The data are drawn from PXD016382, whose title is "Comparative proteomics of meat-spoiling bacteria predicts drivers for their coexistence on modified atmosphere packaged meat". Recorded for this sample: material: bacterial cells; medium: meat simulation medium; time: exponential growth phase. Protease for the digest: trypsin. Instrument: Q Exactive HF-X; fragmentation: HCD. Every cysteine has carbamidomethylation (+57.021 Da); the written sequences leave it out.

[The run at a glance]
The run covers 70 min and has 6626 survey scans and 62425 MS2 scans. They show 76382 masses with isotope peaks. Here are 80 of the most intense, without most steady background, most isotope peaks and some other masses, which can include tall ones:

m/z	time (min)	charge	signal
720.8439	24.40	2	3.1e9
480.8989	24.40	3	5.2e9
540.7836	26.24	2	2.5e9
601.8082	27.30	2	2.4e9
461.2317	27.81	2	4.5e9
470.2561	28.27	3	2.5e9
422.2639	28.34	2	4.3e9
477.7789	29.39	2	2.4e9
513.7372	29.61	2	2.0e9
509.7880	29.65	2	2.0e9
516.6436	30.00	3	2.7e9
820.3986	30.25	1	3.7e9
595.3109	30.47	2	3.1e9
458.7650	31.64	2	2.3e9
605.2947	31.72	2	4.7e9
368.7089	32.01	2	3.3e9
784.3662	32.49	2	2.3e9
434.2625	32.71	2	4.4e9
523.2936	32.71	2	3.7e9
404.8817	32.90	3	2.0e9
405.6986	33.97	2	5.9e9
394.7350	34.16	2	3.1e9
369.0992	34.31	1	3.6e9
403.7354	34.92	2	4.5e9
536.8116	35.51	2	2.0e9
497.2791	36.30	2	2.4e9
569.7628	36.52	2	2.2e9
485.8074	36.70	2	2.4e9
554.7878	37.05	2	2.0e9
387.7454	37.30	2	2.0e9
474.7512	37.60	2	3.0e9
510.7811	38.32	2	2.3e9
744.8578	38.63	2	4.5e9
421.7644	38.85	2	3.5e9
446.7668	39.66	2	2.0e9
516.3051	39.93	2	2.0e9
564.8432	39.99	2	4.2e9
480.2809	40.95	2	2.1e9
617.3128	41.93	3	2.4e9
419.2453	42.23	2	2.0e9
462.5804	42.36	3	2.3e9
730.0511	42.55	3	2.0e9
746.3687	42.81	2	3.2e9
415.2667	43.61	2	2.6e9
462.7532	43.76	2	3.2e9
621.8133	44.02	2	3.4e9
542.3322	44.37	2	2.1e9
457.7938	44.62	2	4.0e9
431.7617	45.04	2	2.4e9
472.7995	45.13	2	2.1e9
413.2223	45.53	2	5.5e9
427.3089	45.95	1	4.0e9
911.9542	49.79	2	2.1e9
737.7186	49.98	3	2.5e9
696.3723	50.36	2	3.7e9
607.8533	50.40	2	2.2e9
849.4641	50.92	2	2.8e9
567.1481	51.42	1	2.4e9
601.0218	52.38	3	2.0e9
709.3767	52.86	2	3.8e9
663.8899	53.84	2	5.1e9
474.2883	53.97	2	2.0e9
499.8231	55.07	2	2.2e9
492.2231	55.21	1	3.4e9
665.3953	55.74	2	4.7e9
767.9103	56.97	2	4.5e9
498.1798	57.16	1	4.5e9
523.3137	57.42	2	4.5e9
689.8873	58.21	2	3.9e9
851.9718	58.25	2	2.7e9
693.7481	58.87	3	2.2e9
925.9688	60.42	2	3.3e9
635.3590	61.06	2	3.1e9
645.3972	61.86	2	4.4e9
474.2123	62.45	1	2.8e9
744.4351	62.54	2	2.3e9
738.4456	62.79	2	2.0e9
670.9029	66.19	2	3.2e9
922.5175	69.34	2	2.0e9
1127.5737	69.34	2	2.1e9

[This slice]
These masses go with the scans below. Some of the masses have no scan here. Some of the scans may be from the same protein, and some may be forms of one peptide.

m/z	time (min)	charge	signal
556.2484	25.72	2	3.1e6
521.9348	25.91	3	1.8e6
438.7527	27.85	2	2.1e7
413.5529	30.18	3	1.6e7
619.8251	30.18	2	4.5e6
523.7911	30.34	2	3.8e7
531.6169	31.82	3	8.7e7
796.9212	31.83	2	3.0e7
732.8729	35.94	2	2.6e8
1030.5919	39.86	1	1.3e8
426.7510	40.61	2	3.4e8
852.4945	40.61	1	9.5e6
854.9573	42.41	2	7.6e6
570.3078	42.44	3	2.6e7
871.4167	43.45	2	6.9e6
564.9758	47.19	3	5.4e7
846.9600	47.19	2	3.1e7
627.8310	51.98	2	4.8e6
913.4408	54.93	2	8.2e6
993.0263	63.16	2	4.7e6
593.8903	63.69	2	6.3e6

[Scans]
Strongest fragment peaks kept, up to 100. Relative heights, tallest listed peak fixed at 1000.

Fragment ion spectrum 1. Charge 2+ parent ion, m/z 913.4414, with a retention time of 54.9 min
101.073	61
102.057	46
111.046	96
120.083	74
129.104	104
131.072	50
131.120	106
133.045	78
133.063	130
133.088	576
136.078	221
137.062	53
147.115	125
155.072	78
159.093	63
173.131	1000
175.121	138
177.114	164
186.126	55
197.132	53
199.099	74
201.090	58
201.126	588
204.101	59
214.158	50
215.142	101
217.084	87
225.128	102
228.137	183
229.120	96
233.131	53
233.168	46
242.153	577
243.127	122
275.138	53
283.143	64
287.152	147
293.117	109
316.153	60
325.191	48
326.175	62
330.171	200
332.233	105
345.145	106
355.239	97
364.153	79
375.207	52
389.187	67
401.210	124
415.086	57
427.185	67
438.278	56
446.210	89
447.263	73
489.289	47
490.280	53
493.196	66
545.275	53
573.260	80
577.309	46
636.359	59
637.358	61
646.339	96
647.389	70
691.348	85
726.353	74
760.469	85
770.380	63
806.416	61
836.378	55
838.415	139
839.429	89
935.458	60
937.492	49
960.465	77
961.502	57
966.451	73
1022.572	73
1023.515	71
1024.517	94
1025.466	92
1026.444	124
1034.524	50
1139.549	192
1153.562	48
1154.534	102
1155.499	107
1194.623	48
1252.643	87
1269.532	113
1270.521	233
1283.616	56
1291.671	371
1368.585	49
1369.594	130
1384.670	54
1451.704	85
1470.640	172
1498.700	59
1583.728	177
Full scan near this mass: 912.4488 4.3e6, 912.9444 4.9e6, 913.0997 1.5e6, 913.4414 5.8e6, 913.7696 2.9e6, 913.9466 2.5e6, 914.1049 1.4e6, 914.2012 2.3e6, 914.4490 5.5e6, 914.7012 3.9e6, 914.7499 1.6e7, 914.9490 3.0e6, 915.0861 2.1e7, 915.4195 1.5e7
Peptide call: DISEQIDSVFNSNTQK isolated at M+1
Probability: 85%
Runners-up: DISEQ(deam)IDSVFNSNTQK (confidence 5%)
From: ComEC/Rec2 family competence protein (RAK27_07530, A0AAW9JTB1)
Explained peaks (first sequence): 101.073 (Q immonium), 102.057 (E immonium), 120.083 (F immonium), 129.104 (y1-H2O), 147.115 (y1), 201.126 (a2), 229.120 (b2), 316.153 (b3), 427.185 (b4-H2O), 573.260 (b5), 577.309 (y5), 691.348 (y6), 838.415 (y7), 937.492 (y8), 1024.517 (y9), 1139.549 (y10), 1252.643 (y11)

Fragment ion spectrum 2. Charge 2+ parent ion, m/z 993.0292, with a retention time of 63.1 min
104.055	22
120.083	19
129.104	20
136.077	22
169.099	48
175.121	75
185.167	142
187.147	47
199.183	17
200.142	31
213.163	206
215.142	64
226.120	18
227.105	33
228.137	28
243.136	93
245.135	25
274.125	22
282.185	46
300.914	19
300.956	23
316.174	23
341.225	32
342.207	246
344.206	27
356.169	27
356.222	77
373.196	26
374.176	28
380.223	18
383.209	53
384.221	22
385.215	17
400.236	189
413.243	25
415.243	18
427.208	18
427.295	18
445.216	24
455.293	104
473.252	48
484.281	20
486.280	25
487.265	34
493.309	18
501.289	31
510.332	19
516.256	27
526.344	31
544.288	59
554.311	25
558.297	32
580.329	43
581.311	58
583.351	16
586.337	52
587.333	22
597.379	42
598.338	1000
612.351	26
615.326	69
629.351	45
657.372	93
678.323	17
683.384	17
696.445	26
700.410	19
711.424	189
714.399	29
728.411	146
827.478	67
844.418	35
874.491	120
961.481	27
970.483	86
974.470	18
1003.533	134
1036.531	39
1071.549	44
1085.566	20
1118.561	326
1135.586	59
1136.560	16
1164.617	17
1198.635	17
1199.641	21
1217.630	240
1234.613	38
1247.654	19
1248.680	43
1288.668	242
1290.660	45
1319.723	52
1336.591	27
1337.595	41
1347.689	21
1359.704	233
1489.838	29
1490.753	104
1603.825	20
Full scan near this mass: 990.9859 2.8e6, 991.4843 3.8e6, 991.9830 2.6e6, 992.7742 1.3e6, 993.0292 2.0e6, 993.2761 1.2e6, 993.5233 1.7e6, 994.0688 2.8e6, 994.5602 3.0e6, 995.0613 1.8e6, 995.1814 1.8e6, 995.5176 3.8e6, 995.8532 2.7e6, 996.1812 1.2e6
Peptide call: unassigned

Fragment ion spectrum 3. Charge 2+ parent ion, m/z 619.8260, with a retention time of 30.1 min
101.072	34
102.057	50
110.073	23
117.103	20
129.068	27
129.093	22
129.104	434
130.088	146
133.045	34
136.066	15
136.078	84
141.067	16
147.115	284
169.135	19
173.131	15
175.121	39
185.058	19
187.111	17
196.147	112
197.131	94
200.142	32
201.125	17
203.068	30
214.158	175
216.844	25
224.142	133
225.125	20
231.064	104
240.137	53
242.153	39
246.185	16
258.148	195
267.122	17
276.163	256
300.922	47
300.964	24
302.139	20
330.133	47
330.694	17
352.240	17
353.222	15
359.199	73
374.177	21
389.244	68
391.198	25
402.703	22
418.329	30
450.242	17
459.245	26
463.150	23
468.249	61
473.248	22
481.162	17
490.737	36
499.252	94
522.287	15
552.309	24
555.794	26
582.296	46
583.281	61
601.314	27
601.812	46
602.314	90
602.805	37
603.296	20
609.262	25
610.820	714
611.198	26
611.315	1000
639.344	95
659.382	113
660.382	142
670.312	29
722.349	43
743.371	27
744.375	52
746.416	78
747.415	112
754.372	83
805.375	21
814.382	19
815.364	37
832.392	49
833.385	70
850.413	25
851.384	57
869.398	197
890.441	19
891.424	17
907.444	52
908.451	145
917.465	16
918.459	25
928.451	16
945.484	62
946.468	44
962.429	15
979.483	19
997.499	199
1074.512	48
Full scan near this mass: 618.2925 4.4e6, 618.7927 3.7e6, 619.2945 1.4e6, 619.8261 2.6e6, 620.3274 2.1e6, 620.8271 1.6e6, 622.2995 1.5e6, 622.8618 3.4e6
Peptide call: QLKDDSYIEK
Probability: 99%
Runners-up: none
From: Septum formation initiator family protein (RAK27_04205, A0AAW9JRC5)
Explained peaks: 101.072 (a1), 102.057 (E immonium), 129.104 (y1-H2O), 130.088 (y1-NH3), 136.078 (Y immonium), 147.115 (y1), 185.058 (int DS-H2O), 203.068 (int DS), 214.158 (a2), 224.142 (b2-H2O), 225.125 (b2-NH3), 231.064 (int DD), 242.153 (b2), 258.148 (y2-H2O), 352.240 (b3-H2O), 353.222 (b3-NH3), 389.244 (y3), 468.249 (b4-NH3), 473.248 (b8-H2O^2+), 481.162 (int DDSY), 490.737 (y8-NH3^2+), 499.252 (y8^2+), 552.309 (y4), 555.794 (y9^2+), 582.296 (b5-H2O), 583.281 (b5-NH3), 610.820 (precursor-H2O^2+), 611.315 (precursor-NH3^2+), 639.344 (y5), 670.312 (b6-NH3), 754.372 (y6), 832.392 (b7-H2O), 833.385 (b7-NH3), 850.413 (b7), 851.384 (y7-H2O), 869.398 (y7), 945.484 (b8-H2O), 946.468 (b8-NH3), 979.483 (y8-H2O), 997.499 (y8)

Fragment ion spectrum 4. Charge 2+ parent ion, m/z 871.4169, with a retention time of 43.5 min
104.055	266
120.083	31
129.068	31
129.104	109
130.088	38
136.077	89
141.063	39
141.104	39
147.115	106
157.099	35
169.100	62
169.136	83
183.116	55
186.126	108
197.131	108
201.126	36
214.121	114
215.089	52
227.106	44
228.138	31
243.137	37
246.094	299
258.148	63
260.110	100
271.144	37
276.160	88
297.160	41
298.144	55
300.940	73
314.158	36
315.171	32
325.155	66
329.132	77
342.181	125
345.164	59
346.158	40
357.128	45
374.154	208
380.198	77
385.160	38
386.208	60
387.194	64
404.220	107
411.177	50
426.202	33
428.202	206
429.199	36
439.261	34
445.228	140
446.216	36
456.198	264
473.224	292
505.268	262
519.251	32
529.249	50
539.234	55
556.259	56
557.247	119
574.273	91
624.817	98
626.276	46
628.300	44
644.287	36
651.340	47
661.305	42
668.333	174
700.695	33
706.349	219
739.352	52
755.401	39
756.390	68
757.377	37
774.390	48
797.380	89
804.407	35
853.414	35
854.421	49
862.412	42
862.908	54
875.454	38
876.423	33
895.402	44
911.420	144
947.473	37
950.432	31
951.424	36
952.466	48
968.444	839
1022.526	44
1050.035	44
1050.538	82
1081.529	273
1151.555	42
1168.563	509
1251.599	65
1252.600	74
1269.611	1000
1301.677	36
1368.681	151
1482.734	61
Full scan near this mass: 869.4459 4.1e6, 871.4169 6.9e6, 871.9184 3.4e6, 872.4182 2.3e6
Peptide call: GAMNVTSLGNEYTQEK
Probability: 99%
Runners-up: none
From: Septum formation initiator family protein (RAK27_04205, A0AAW9JRC5)
Explained peaks: 104.055 (M immonium), 129.068 (b2), 129.104 (y1-H2O), 130.088 (y1-NH3), 136.077 (Y immonium), 147.115 (y1), 183.116 (int VT-H2O), 186.126 (int NV-CO), 201.126 (int VT), 214.121 (int NV), 246.094 (int MN), 258.148 (y2-H2O), 260.110 (b3), 276.160 (y2), 297.160 (int NVT-H2O), 315.171 (int NVT), 345.164 (int MNV), 346.158 (a4), 357.128 (b4-NH3), 374.154 (b4), 386.208 (y3-H2O), 387.194 (y3-NH3), 404.220 (y3), 445.228 (a5), 446.216 (int MNVT), 456.198 (b5-NH3), 473.224 (b5), 505.268 (y4), 556.259 (b6-H2O), 557.247 (b6-NH3), 574.273 (b6), 661.305 (b7), 668.333 (y5), 774.390 (b8), 797.380 (y6), 862.412 (precursor-H2O^2+), 862.908 (precursor-NH3^2+), 911.420 (y7), 950.432 (y8-H2O), 951.424 (y8-NH3), 968.444 (y8), 1081.529 (y9), 1168.563 (y10), 1251.599 (y11-H2O), 1252.600 (y11-H2O 13C), 1269.611 (y11), 1368.681 (y12), 1482.734 (y13)

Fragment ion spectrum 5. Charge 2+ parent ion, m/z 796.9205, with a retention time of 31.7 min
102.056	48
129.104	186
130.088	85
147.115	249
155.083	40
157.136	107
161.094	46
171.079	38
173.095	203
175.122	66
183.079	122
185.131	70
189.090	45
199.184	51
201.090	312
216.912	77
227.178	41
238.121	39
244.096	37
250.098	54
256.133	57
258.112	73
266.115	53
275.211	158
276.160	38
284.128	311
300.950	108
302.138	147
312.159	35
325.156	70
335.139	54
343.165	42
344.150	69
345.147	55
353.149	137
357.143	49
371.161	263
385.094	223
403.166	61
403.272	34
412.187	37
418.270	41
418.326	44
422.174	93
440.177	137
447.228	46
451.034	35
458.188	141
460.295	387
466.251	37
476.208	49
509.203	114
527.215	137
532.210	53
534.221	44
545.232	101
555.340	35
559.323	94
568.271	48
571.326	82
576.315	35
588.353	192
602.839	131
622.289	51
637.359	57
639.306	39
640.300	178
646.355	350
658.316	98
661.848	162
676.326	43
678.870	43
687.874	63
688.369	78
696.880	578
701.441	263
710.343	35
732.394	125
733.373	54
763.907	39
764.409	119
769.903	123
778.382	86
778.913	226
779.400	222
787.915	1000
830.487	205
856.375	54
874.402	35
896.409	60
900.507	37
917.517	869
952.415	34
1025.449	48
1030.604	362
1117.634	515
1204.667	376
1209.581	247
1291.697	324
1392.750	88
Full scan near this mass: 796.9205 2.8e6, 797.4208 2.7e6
Peptide call: EATSSSLSELQGQKK
Probability: 99%
Runners-up: none
From: Large ribosomal subunit protein bL9 (rplI, A0AAW9K4U2)
Explained peaks: 102.056 (a1), 129.104 (y1-H2O), 130.088 (y1-NH3), 147.115 (y1), 161.094 (int TS-CO), 171.079 (int TS-H2O), 173.095 (a2), 183.079 (b2-H2O), 189.090 (int TS), 201.090 (b2), 275.211 (y2), 284.128 (b3-H2O), 302.138 (b3), 371.161 (b4-H2O), 403.272 (y3), 458.188 (b5-H2O), 460.295 (y4), 476.208 (b5), 545.232 (b6-H2O), 559.323 (y10^2+), 571.326 (y5-NH3), 588.353 (y5), 602.839 (y11^2+), 646.355 (y12^2+), 658.316 (b7-H2O), 676.326 (b7), 687.874 (y13-H2O^2+), 688.369 (y13-NH3^2+), 696.880 (y13^2+), 701.441 (y6), 732.394 (y14^2+), 787.915 (precursor-H2O^2+), 830.487 (y7), 874.402 (b9-H2O), 917.517 (y8), 1030.604 (y9), 1117.634 (y10), 1204.667 (y11), 1291.697 (y12), 1392.750 (y13)

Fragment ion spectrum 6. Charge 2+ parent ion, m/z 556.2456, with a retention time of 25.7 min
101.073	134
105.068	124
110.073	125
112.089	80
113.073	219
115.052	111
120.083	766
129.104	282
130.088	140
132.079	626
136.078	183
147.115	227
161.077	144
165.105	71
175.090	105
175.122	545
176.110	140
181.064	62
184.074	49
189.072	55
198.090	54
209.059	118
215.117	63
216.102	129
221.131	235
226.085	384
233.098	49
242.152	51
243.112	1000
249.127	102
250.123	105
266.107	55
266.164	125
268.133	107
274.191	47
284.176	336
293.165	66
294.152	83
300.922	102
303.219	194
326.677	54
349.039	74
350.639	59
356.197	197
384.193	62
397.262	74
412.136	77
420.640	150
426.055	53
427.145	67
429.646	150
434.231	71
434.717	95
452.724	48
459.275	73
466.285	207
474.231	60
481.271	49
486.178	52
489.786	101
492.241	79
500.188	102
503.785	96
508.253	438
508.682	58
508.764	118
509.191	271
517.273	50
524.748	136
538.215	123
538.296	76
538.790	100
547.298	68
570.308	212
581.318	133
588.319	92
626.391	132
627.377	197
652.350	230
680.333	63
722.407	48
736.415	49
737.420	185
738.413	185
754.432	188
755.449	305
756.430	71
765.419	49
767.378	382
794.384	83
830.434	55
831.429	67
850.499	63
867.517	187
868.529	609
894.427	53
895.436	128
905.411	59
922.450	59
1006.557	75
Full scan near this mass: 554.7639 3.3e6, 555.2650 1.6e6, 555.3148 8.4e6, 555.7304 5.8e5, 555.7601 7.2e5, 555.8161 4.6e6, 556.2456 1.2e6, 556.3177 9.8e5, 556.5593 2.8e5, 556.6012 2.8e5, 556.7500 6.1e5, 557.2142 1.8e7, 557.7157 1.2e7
Peptide call: no reliable match

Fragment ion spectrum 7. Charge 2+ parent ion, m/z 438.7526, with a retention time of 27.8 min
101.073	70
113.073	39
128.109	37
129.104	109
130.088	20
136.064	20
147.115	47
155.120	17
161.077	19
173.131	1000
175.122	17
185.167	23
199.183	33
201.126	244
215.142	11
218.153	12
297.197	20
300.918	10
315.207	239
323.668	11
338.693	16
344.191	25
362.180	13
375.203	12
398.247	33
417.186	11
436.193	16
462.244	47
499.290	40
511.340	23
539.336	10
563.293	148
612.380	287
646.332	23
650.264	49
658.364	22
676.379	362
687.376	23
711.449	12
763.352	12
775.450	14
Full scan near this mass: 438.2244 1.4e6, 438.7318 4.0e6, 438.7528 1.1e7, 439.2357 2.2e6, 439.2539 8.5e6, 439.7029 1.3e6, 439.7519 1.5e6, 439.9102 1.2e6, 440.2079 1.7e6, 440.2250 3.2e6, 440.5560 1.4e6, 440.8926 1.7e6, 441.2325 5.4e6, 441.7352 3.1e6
Peptide call: TVITM(ox)PAK
Probability: 99%
Runners-up: none
From: Large ribosomal subunit protein bL9 (rplI, A0AAW9K4U2)
Explained peaks: 129.104 (y1-H2O), 130.088 (y1-NH3), 147.115 (y1), 173.131 (a2), 201.126 (b2), 215.142 (int IT), 218.153 (y2), 297.197 (y3-H2O), 315.207 (y3), 338.693 (y6^2+), 362.180 (int ITM(ox)), 398.247 (y4-CH4SO), 417.186 (int TM(ox)PA), 462.244 (y4), 563.293 (y5), 612.380 (y6-CH4SO), 658.364 (y6-H2O), 676.379 (y6), 711.449 (y7-CH4SO), 775.450 (y7)

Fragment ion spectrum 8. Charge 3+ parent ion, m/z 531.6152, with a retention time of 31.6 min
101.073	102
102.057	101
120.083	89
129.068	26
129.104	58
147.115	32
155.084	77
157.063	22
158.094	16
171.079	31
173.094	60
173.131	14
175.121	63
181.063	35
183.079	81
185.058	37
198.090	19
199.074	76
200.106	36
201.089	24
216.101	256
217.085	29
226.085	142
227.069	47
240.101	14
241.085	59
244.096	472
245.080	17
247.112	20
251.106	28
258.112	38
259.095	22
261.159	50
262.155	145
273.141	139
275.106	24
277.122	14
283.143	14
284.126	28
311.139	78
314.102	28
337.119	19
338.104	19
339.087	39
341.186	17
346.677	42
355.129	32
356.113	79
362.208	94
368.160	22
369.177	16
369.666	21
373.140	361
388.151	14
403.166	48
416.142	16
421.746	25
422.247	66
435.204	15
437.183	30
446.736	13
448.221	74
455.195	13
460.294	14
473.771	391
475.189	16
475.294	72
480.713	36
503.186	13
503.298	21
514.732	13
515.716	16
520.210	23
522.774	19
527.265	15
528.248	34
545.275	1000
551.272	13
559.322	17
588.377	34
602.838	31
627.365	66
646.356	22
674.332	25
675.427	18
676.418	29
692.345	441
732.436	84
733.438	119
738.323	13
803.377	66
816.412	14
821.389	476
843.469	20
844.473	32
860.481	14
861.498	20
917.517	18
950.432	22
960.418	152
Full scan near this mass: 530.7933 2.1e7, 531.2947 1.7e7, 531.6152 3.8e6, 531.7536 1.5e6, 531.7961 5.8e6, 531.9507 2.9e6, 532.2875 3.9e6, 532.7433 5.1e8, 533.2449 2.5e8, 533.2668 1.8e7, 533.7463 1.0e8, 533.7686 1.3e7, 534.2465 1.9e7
Same neutral mass as scan 5, in a different charge state and at about the same time. Recurring here: that scan's b2, y1, y4, y8, y10^2+, y11^2+ and y12^2+.
Peptide call: EATSSSLSELQGQKK
Probability: 90%
Runners-up: none
From: Large ribosomal subunit protein bL9 (rplI, A0AAW9K4U2)
Explained peaks: 101.073 (Q immonium), 102.057 (a1), 129.104 (y1-H2O), 147.115 (y1), 173.094 (a2), 183.079 (b2-H2O), 201.089 (b2), 284.126 (b3-H2O), 460.294 (y4), 559.322 (y10^2+), 602.838 (y11^2+), 646.356 (y12^2+), 917.517 (y8)
Likely co-fragmented peptide: EAQGSILTNK, charge 2, m/z 530.79; its peaks: 261.159 (y2), 362.208 (y3), 475.294 (y4), 588.377 (y5), 732.436 (y7)

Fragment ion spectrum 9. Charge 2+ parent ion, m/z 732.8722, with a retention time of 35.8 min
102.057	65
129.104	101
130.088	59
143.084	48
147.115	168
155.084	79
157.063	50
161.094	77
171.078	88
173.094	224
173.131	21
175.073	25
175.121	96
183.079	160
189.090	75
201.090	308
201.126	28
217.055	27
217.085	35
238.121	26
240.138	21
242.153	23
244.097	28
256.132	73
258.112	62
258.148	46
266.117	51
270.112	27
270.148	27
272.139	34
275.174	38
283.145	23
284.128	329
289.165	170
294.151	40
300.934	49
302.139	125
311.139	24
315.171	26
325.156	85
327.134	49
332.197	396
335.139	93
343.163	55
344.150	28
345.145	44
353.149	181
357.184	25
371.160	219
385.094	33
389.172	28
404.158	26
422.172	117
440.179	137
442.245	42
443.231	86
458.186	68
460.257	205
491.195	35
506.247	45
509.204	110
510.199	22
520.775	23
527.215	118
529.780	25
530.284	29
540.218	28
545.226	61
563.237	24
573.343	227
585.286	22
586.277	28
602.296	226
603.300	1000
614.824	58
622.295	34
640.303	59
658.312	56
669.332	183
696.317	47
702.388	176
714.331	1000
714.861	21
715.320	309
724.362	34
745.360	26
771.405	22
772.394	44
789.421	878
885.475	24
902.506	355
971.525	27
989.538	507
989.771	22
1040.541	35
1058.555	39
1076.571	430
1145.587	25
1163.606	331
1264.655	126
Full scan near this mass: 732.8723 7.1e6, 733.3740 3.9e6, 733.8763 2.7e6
Relative to scan 8, the neutral mass is about 128.09 Da lighter. Shared peaks include that scan's b2 and y1. Moved by the same mass: that scan's y4 to 332.197 (y3 here), y8 to 789.421 (y7 here).
Peptide call: EATSSSLSELQGQK
Probability: 99%
Runners-up: none
From: Large ribosomal subunit protein bL9 (rplI, A0AAW9K4U2)
Explained peaks: 102.057 (a1), 129.104 (y1-H2O), 130.088 (y1-NH3), 147.115 (y1), 157.063 (int SS-H2O), 161.094 (int TS-CO), 171.078 (int TS-H2O), 173.094 (a2), 173.131 (int SL-CO), 175.073 (int SS), 183.079 (b2-H2O), 189.090 (int TS), 201.090 (b2), 201.126 (int SL), 217.085 (int SE), 242.153 (int LQ), 258.148 (y2-NH3), 275.174 (y2), 284.128 (b3-H2O), 302.139 (b3), 315.171 (y3-NH3), 332.197 (y3), 371.160 (b4-H2O), 389.172 (b4), 442.245 (y4-H2O), 443.231 (y4-NH3), 460.257 (y4), 529.780 (y10-H2O^2+), 530.284 (y10-H2O^2+ 13C), 545.226 (b6-H2O), 563.237 (b6), 573.343 (y5), 658.312 (b7-H2O), 702.388 (y6), 724.362 (precursor-NH3^2+), 771.405 (y7-H2O), 772.394 (y7-NH3), 789.421 (y7), 885.475 (y8-NH3), 902.506 (y8), 971.525 (y9-H2O), 989.538 (y9), 1058.555 (y10-H2O), 1076.571 (y10), 1145.587 (y11-H2O), 1163.606 (y11), 1264.655 (y12)

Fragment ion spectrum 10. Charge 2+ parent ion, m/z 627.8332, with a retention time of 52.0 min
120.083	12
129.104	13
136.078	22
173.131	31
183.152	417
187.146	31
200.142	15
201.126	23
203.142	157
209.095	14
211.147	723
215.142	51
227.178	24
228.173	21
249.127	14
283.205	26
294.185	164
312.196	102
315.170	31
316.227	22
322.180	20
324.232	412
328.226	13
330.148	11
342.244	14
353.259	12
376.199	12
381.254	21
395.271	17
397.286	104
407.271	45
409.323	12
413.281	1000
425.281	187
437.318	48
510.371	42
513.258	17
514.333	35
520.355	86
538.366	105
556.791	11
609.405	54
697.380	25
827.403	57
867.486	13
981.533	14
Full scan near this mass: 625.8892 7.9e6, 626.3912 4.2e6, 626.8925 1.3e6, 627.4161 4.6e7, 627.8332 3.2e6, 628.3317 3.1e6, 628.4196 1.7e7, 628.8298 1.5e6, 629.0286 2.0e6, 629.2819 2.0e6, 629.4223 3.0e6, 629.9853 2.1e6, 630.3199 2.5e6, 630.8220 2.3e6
Peptide call: SLNIPFYGTDK
Probability: 90%
Runners-up: none
From: ComEC/Rec2 family competence protein (RAK27_07530, A0AAW9JTB1)
Explained peaks: 120.083 (F immonium), 129.104 (y1-H2O), 136.078 (Y immonium), 173.131 (a2), 201.126 (b2), 315.170 (b3), 827.403 (y7)

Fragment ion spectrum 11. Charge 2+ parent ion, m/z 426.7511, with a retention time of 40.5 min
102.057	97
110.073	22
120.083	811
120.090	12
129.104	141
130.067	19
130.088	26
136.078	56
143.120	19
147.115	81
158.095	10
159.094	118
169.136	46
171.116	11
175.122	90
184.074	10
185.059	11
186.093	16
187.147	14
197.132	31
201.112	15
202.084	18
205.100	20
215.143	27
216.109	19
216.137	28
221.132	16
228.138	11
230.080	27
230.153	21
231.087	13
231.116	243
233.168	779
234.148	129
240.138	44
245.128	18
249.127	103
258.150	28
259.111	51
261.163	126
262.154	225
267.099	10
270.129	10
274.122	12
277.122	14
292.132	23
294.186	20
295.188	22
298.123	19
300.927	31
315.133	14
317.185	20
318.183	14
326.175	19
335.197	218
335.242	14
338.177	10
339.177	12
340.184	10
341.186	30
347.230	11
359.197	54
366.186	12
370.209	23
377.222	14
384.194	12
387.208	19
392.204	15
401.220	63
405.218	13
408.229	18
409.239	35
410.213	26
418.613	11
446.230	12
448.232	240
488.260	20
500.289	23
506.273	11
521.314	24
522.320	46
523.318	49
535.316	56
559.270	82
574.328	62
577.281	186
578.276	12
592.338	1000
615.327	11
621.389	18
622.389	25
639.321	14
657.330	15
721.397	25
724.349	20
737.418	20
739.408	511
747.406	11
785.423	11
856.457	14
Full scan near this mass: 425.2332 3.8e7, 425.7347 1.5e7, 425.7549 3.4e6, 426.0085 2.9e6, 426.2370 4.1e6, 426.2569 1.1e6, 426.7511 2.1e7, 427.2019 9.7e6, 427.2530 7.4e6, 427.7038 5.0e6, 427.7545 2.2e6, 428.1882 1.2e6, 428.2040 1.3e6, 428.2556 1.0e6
Peptide call: LFGSITSK
Probability: 99%
Runners-up: none
From: Large ribosomal subunit protein bL9 (rplI, A0AAW9K4U2)
Explained peaks: 120.083 (F immonium), 129.104 (y1-H2O), 130.088 (y1-NH3), 147.115 (y1), 187.147 (int IT-CO), 197.132 (int IT-H2O), 205.100 (int FG), 215.143 (int IT), 216.137 (y2-H2O), 233.168 (a2), 234.148 (y2), 240.138 (int GSI-H2O), 258.150 (int GSI), 261.163 (b2), 274.122 (int FGS-H2O), 292.132 (int FGS), 317.185 (y3-H2O), 318.183 (b3), 335.197 (y3), 359.197 (int GSIT), 370.209 (y7^2+), 377.222 (a4), 387.208 (b4-H2O), 405.218 (b4), 500.289 (b5-H2O), 535.316 (y5), 574.328 (y6-H2O), 592.338 (y6), 721.397 (y7-H2O), 739.408 (y7)

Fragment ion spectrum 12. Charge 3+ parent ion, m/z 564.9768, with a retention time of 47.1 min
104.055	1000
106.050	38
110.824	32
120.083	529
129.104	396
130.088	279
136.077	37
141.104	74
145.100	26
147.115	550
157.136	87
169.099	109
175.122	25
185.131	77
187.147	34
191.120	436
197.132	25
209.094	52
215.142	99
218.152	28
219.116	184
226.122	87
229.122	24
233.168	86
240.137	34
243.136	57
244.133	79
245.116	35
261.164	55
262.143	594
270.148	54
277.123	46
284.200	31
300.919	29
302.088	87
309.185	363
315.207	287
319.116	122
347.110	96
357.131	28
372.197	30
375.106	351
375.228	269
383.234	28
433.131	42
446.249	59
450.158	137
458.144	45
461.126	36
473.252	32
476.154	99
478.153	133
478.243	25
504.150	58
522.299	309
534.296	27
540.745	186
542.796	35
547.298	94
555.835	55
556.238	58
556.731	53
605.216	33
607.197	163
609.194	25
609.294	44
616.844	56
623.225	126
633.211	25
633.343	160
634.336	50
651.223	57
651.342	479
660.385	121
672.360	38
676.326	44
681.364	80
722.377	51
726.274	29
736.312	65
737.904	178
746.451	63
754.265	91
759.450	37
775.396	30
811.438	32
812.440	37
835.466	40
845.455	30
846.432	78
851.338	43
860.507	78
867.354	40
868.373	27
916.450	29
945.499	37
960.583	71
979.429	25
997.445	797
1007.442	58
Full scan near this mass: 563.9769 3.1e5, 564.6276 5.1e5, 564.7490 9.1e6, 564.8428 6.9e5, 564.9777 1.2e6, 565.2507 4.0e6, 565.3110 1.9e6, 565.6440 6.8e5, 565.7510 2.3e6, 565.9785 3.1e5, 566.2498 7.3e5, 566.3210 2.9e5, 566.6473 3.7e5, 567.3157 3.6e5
Relative to scan 7, the neutral mass is about 816.42 Da heavier. The peaks in common include that scan's y1, y2 and y3.
Peptide call: AFLEDEKTVITMPAK
Probability: 99%
Runners-up: none
From: Large ribosomal subunit protein bL9 (rplI, A0AAW9K4U2)
Explained peaks: 104.055 (M immonium), 120.083 (F immonium), 129.104 (y1-H2O), 130.088 (y1-NH3), 147.115 (y1), 191.120 (a2), 218.152 (y2), 219.116 (b2), 315.207 (y3), 446.249 (y4), 547.298 (y5), 616.844 (y11^2+), 660.385 (y6), 672.360 (y12-H2O^2+), 681.364 (y12^2+), 737.904 (y13^2+), 759.450 (y7), 811.438 (y14^2+), 860.507 (y8), 916.450 (b8-H2O)

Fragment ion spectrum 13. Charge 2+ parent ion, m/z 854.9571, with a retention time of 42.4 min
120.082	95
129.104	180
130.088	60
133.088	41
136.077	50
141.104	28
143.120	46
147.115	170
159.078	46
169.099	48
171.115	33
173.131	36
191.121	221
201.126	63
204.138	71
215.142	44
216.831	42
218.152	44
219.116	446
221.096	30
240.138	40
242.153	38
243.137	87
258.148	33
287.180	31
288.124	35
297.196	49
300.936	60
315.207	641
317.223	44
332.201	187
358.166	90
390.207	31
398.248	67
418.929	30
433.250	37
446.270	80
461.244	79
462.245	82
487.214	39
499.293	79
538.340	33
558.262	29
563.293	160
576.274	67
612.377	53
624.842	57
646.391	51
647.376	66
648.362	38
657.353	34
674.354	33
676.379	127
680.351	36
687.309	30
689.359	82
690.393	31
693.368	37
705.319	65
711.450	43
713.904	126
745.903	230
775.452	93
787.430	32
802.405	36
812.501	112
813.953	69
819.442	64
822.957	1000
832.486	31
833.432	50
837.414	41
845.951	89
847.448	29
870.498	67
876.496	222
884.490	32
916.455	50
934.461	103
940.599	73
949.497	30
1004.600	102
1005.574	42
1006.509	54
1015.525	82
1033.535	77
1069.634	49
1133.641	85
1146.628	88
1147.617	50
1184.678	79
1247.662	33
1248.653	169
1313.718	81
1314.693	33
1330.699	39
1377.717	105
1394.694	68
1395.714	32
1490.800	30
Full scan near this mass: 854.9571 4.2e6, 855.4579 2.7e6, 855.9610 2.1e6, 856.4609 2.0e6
Against scan 12, this peptide measures about 15.99 Da heavier. Shared peaks include scan 12's b2, y1, y2 and y3. Shifted by that mass: that scan's y4 to 462.245, y5 to 563.293, y6 to 676.379, y7 to 775.452, y8 to 876.496.
Peptide call: AFLEDEKTVITM(ox)PAK
Probability: 99%
Runners-up: none
From: Large ribosomal subunit protein bL9 (rplI, A0AAW9K4U2)
Explained peaks: 120.082 (F immonium), 129.104 (y1-H2O), 130.088 (y1-NH3), 141.104 (int PA-CO), 147.115 (y1), 169.099 (int PA), 191.121 (a2), 201.126 (y2-NH3), 215.142 (int IT), 218.152 (y2), 219.116 (b2), 240.138 (int EK-H2O), 243.137 (int LE), 258.148 (int EK), 297.196 (y3-H2O), 315.207 (y3), 332.201 (b3), 358.166 (int LED), 390.207 (int FLE), 398.248 (y4-CH4SO), 433.250 (a4), 461.244 (b4), 462.245 (y4), 487.214 (int LEDE), 499.293 (y5-CH4SO), 558.262 (b5-H2O), 563.293 (y5), 576.274 (b5), 612.377 (y6-CH4SO), 624.842 (y11^2+), 676.379 (y6), 680.351 (y12-H2O^2+), 687.309 (b6-H2O), 689.359 (y12^2+), 705.319 (b6), 711.450 (y7-CH4SO), 713.904 (y13-CH4SO^2+), 745.903 (y13^2+), 775.452 (y7), 812.501 (y8-CH4SO), 819.442 (y14^2+), 822.957 (precursor-CH4SO^2+), 845.951 (precursor-H2O^2+), 876.496 (y8), 916.455 (b8-H2O), 934.461 (b8), 940.599 (y9-CH4SO), 1004.600 (y9), 1015.525 (b9-H2O), 1033.535 (b9), 1069.634 (y10-CH4SO), 1133.641 (y10), 1146.628 (b10), 1247.662 (b11), 1313.718 (y12-CH4SO), 1330.699 (b12-CH4SO), 1377.717 (y12), 1394.694 (b12), 1490.800 (y13)

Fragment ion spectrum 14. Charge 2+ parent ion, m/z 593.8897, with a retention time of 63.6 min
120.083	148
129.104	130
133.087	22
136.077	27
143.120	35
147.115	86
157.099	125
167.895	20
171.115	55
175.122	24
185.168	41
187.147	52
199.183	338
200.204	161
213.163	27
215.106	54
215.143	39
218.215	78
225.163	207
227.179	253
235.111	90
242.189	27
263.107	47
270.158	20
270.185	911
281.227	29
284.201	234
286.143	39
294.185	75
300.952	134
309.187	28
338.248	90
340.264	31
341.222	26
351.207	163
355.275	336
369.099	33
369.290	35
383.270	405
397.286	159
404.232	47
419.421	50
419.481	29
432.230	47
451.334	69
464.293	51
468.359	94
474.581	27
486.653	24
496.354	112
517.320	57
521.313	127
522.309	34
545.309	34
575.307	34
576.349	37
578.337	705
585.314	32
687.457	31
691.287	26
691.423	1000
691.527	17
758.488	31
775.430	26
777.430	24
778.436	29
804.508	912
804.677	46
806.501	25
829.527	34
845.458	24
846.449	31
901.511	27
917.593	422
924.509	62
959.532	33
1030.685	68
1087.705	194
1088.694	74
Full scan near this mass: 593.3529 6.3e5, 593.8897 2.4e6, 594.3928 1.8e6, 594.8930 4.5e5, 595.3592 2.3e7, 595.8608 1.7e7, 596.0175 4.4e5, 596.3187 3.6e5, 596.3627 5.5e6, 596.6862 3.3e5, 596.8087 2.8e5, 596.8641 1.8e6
Peptide call: VGLLIIGGLGFK
Probability: 99%
Runners-up: none
From: Septum formation initiator family protein (RAK27_04205, A0AAW9JRC5)
Explained peaks: 120.083 (F immonium), 129.104 (a2), 143.120 (int GL-CO), 147.115 (y1), 157.099 (b2), 171.115 (int GL), 199.183 (int LL-CO), 227.179 (int LL), 242.189 (a3), 270.185 (b3), 284.201 (int GLL), 294.185 (y2), 340.264 (int LLI), 341.222 (int IIGG), 351.207 (y3), 355.275 (a4), 383.270 (b4), 397.286 (int GLLI), 464.293 (y4), 468.359 (a5), 496.354 (b5), 521.313 (y5), 578.337 (y6), 691.423 (y7), 804.508 (y8), 917.593 (y9), 1030.685 (y10), 1087.705 (y11)

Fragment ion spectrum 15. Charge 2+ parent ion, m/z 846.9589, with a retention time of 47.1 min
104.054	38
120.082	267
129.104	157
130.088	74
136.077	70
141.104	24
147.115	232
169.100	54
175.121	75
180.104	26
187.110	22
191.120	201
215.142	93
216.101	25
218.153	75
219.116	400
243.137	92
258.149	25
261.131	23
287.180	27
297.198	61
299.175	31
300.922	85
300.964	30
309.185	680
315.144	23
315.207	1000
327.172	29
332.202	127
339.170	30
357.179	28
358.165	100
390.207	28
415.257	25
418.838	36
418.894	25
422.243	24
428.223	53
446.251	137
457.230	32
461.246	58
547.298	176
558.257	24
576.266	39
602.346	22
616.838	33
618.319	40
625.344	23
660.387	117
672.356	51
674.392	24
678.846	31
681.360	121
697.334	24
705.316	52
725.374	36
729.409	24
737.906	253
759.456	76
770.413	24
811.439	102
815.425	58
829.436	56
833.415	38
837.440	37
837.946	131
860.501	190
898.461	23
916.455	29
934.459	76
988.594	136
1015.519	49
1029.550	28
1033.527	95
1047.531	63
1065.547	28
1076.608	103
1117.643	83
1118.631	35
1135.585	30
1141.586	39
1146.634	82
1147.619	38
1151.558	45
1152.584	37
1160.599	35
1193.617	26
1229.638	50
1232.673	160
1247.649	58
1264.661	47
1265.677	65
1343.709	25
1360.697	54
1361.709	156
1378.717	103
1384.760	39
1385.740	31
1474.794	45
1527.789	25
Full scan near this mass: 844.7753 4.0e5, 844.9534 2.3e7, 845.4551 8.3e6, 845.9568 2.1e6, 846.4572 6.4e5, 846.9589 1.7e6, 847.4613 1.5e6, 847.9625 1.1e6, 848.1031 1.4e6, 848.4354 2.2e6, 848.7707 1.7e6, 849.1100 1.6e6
Same neutral mass as scan 12, in a different charge state and at about the same time. Shared peaks include that scan's y5, y6, y7, y8, y11^2+, y12^2+, y13^2+ and y14^2+.
Peptide call: AFLEDEKTVITMPAK
Probability: 99%
Runners-up: none
From: Large ribosomal subunit protein bL9 (rplI, A0AAW9K4U2)
Explained peaks: 104.054 (M immonium), 120.082 (F immonium), 129.104 (y1-H2O), 130.088 (y1-NH3), 141.104 (int PA-CO), 147.115 (y1), 169.100 (int PA), 191.120 (a2), 215.142 (int IT), 218.153 (y2), 219.116 (b2), 243.137 (int LE), 258.149 (int EK), 297.198 (y3-H2O), 315.207 (y3), 332.202 (b3), 358.165 (int LED), 390.207 (int FLE), 415.257 (int TVIT), 422.243 (y8-NH3^2+), 446.251 (y4), 461.246 (b4), 547.298 (y5), 558.257 (b5-H2O), 576.266 (b5), 616.838 (y11^2+), 660.387 (y6), 672.356 (y12-H2O^2+), 681.360 (y12^2+), 705.316 (b6), 737.906 (y13^2+), 759.456 (y7), 811.439 (y14^2+), 833.415 (b7), 837.946 (precursor-H2O^2+), 860.501 (y8), 916.455 (b8-H2O), 934.459 (b8), 988.594 (y9), 1015.519 (b9-H2O), 1033.527 (b9), 1117.643 (y10), 1118.631 (a10), 1146.634 (b10), 1229.638 (b11-H2O), 1232.673 (y11), 1247.649 (b11), 1343.709 (y12-H2O), 1360.697 (b12-H2O), 1361.709 (y12), 1378.717 (b12), 1474.794 (y13)

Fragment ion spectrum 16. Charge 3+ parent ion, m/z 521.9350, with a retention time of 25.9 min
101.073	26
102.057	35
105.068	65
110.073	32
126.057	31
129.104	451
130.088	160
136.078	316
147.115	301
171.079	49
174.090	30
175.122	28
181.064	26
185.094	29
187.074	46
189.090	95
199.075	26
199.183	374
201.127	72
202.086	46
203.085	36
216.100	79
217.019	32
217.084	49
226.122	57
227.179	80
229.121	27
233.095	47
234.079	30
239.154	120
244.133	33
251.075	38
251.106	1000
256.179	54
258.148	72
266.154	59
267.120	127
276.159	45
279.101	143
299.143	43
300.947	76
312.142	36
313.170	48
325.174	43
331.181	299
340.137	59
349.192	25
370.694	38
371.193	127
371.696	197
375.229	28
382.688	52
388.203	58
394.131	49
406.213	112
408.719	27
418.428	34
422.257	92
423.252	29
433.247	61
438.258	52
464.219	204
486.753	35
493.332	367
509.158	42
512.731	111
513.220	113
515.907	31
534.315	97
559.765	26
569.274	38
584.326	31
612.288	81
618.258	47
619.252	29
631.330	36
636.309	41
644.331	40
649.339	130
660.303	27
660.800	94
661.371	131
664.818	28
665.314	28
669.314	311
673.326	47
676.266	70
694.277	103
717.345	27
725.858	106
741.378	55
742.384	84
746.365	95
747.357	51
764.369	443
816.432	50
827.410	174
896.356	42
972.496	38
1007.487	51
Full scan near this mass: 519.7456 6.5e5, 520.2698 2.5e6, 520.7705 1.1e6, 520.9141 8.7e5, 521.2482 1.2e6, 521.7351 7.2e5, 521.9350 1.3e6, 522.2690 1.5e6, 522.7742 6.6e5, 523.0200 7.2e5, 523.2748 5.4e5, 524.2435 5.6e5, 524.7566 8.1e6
Peptide call: LINSENKECTVEK
Probability: 99%
Runners-up: none
From: MerR family transcriptional regulator (RAK27_05960, A0AAW9JXH4)
Explained peaks: 102.057 (E immonium), 129.104 (y1-H2O), 130.088 (y1-NH3), 147.115 (y1), 199.183 (a2), 227.179 (b2), 258.148 (y2-H2O), 276.159 (y2), 375.229 (y3), 559.765 (y9-H2O^2+), 612.288 (y10^2+), 636.309 (y5), 660.303 (y11-H2O^2+), 660.800 (y11-NH3^2+), 669.314 (y11^2+), 717.345 (y12-NH3^2+), 725.858 (y12^2+), 747.357 (y6-H2O), 1007.487 (y8)

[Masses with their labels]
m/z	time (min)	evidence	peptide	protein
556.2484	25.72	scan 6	unassigned	-
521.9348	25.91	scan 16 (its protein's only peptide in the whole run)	LINSENKECTVEK	MerR family transcriptional regulator (A0AAW9JXH4) (rests on one peptide)
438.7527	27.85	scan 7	TVITM(ox)PAK	rplI
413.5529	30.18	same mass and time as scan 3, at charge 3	QLKDDSYIEK	Septum formation initiator family protein (A0AAW9JRC5)
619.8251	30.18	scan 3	QLKDDSYIEK	Septum formation initiator family protein (A0AAW9JRC5)
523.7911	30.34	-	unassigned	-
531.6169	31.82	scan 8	EATSSSLSELQGQKK	rplI
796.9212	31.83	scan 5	EATSSSLSELQGQKK	rplI
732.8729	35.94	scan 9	EATSSSLSELQGQK	rplI
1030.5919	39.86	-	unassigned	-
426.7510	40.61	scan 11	LFGSITSK	rplI
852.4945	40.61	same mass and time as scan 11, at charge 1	LFGSITSK	rplI
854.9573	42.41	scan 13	AFLEDEKTVITM(ox)PAK	rplI
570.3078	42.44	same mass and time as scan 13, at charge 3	AFLEDEKTVITM(ox)PAK	rplI
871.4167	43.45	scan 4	GAMNVTSLGNEYTQEK	Septum formation initiator family protein (A0AAW9JRC5)
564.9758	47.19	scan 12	AFLEDEKTVITMPAK	rplI
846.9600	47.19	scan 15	AFLEDEKTVITMPAK	rplI
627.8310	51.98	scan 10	SLNIPFYGTDK	ComEC/Rec2 family competence protein (A0AAW9JTB1)
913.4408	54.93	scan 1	DISEQIDSVFNSNTQK isolated at M+1	ComEC/Rec2 family competence protein (A0AAW9JTB1)
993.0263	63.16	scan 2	unassigned	-
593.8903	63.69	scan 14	VGLLIIGGLGFK	Septum formation initiator family protein (A0AAW9JRC5)

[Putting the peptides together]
- Scans 1 and 10: 2 peptides of ComEC/Rec2 family competence protein (RAK27_07530, A0AAW9JTB1). These scans cover residues 49-64 and 303-313 of its 333 residues.
- Scans 3, 4 and 14: 3 peptides of Septum formation initiator family protein (RAK27_04205, A0AAW9JRC5). These scans cover residues 6-21, 45-56 and 94-103 of its 159 residues.
- Scans 5, 7, 8, 9, 11, 12, 13 and 15: 5 peptides of Large ribosomal subunit protein bL9 (rplI, A0AAW9K4U2). These scans cover residues 38-52, 70-84 and 91-98 of its 151 residues.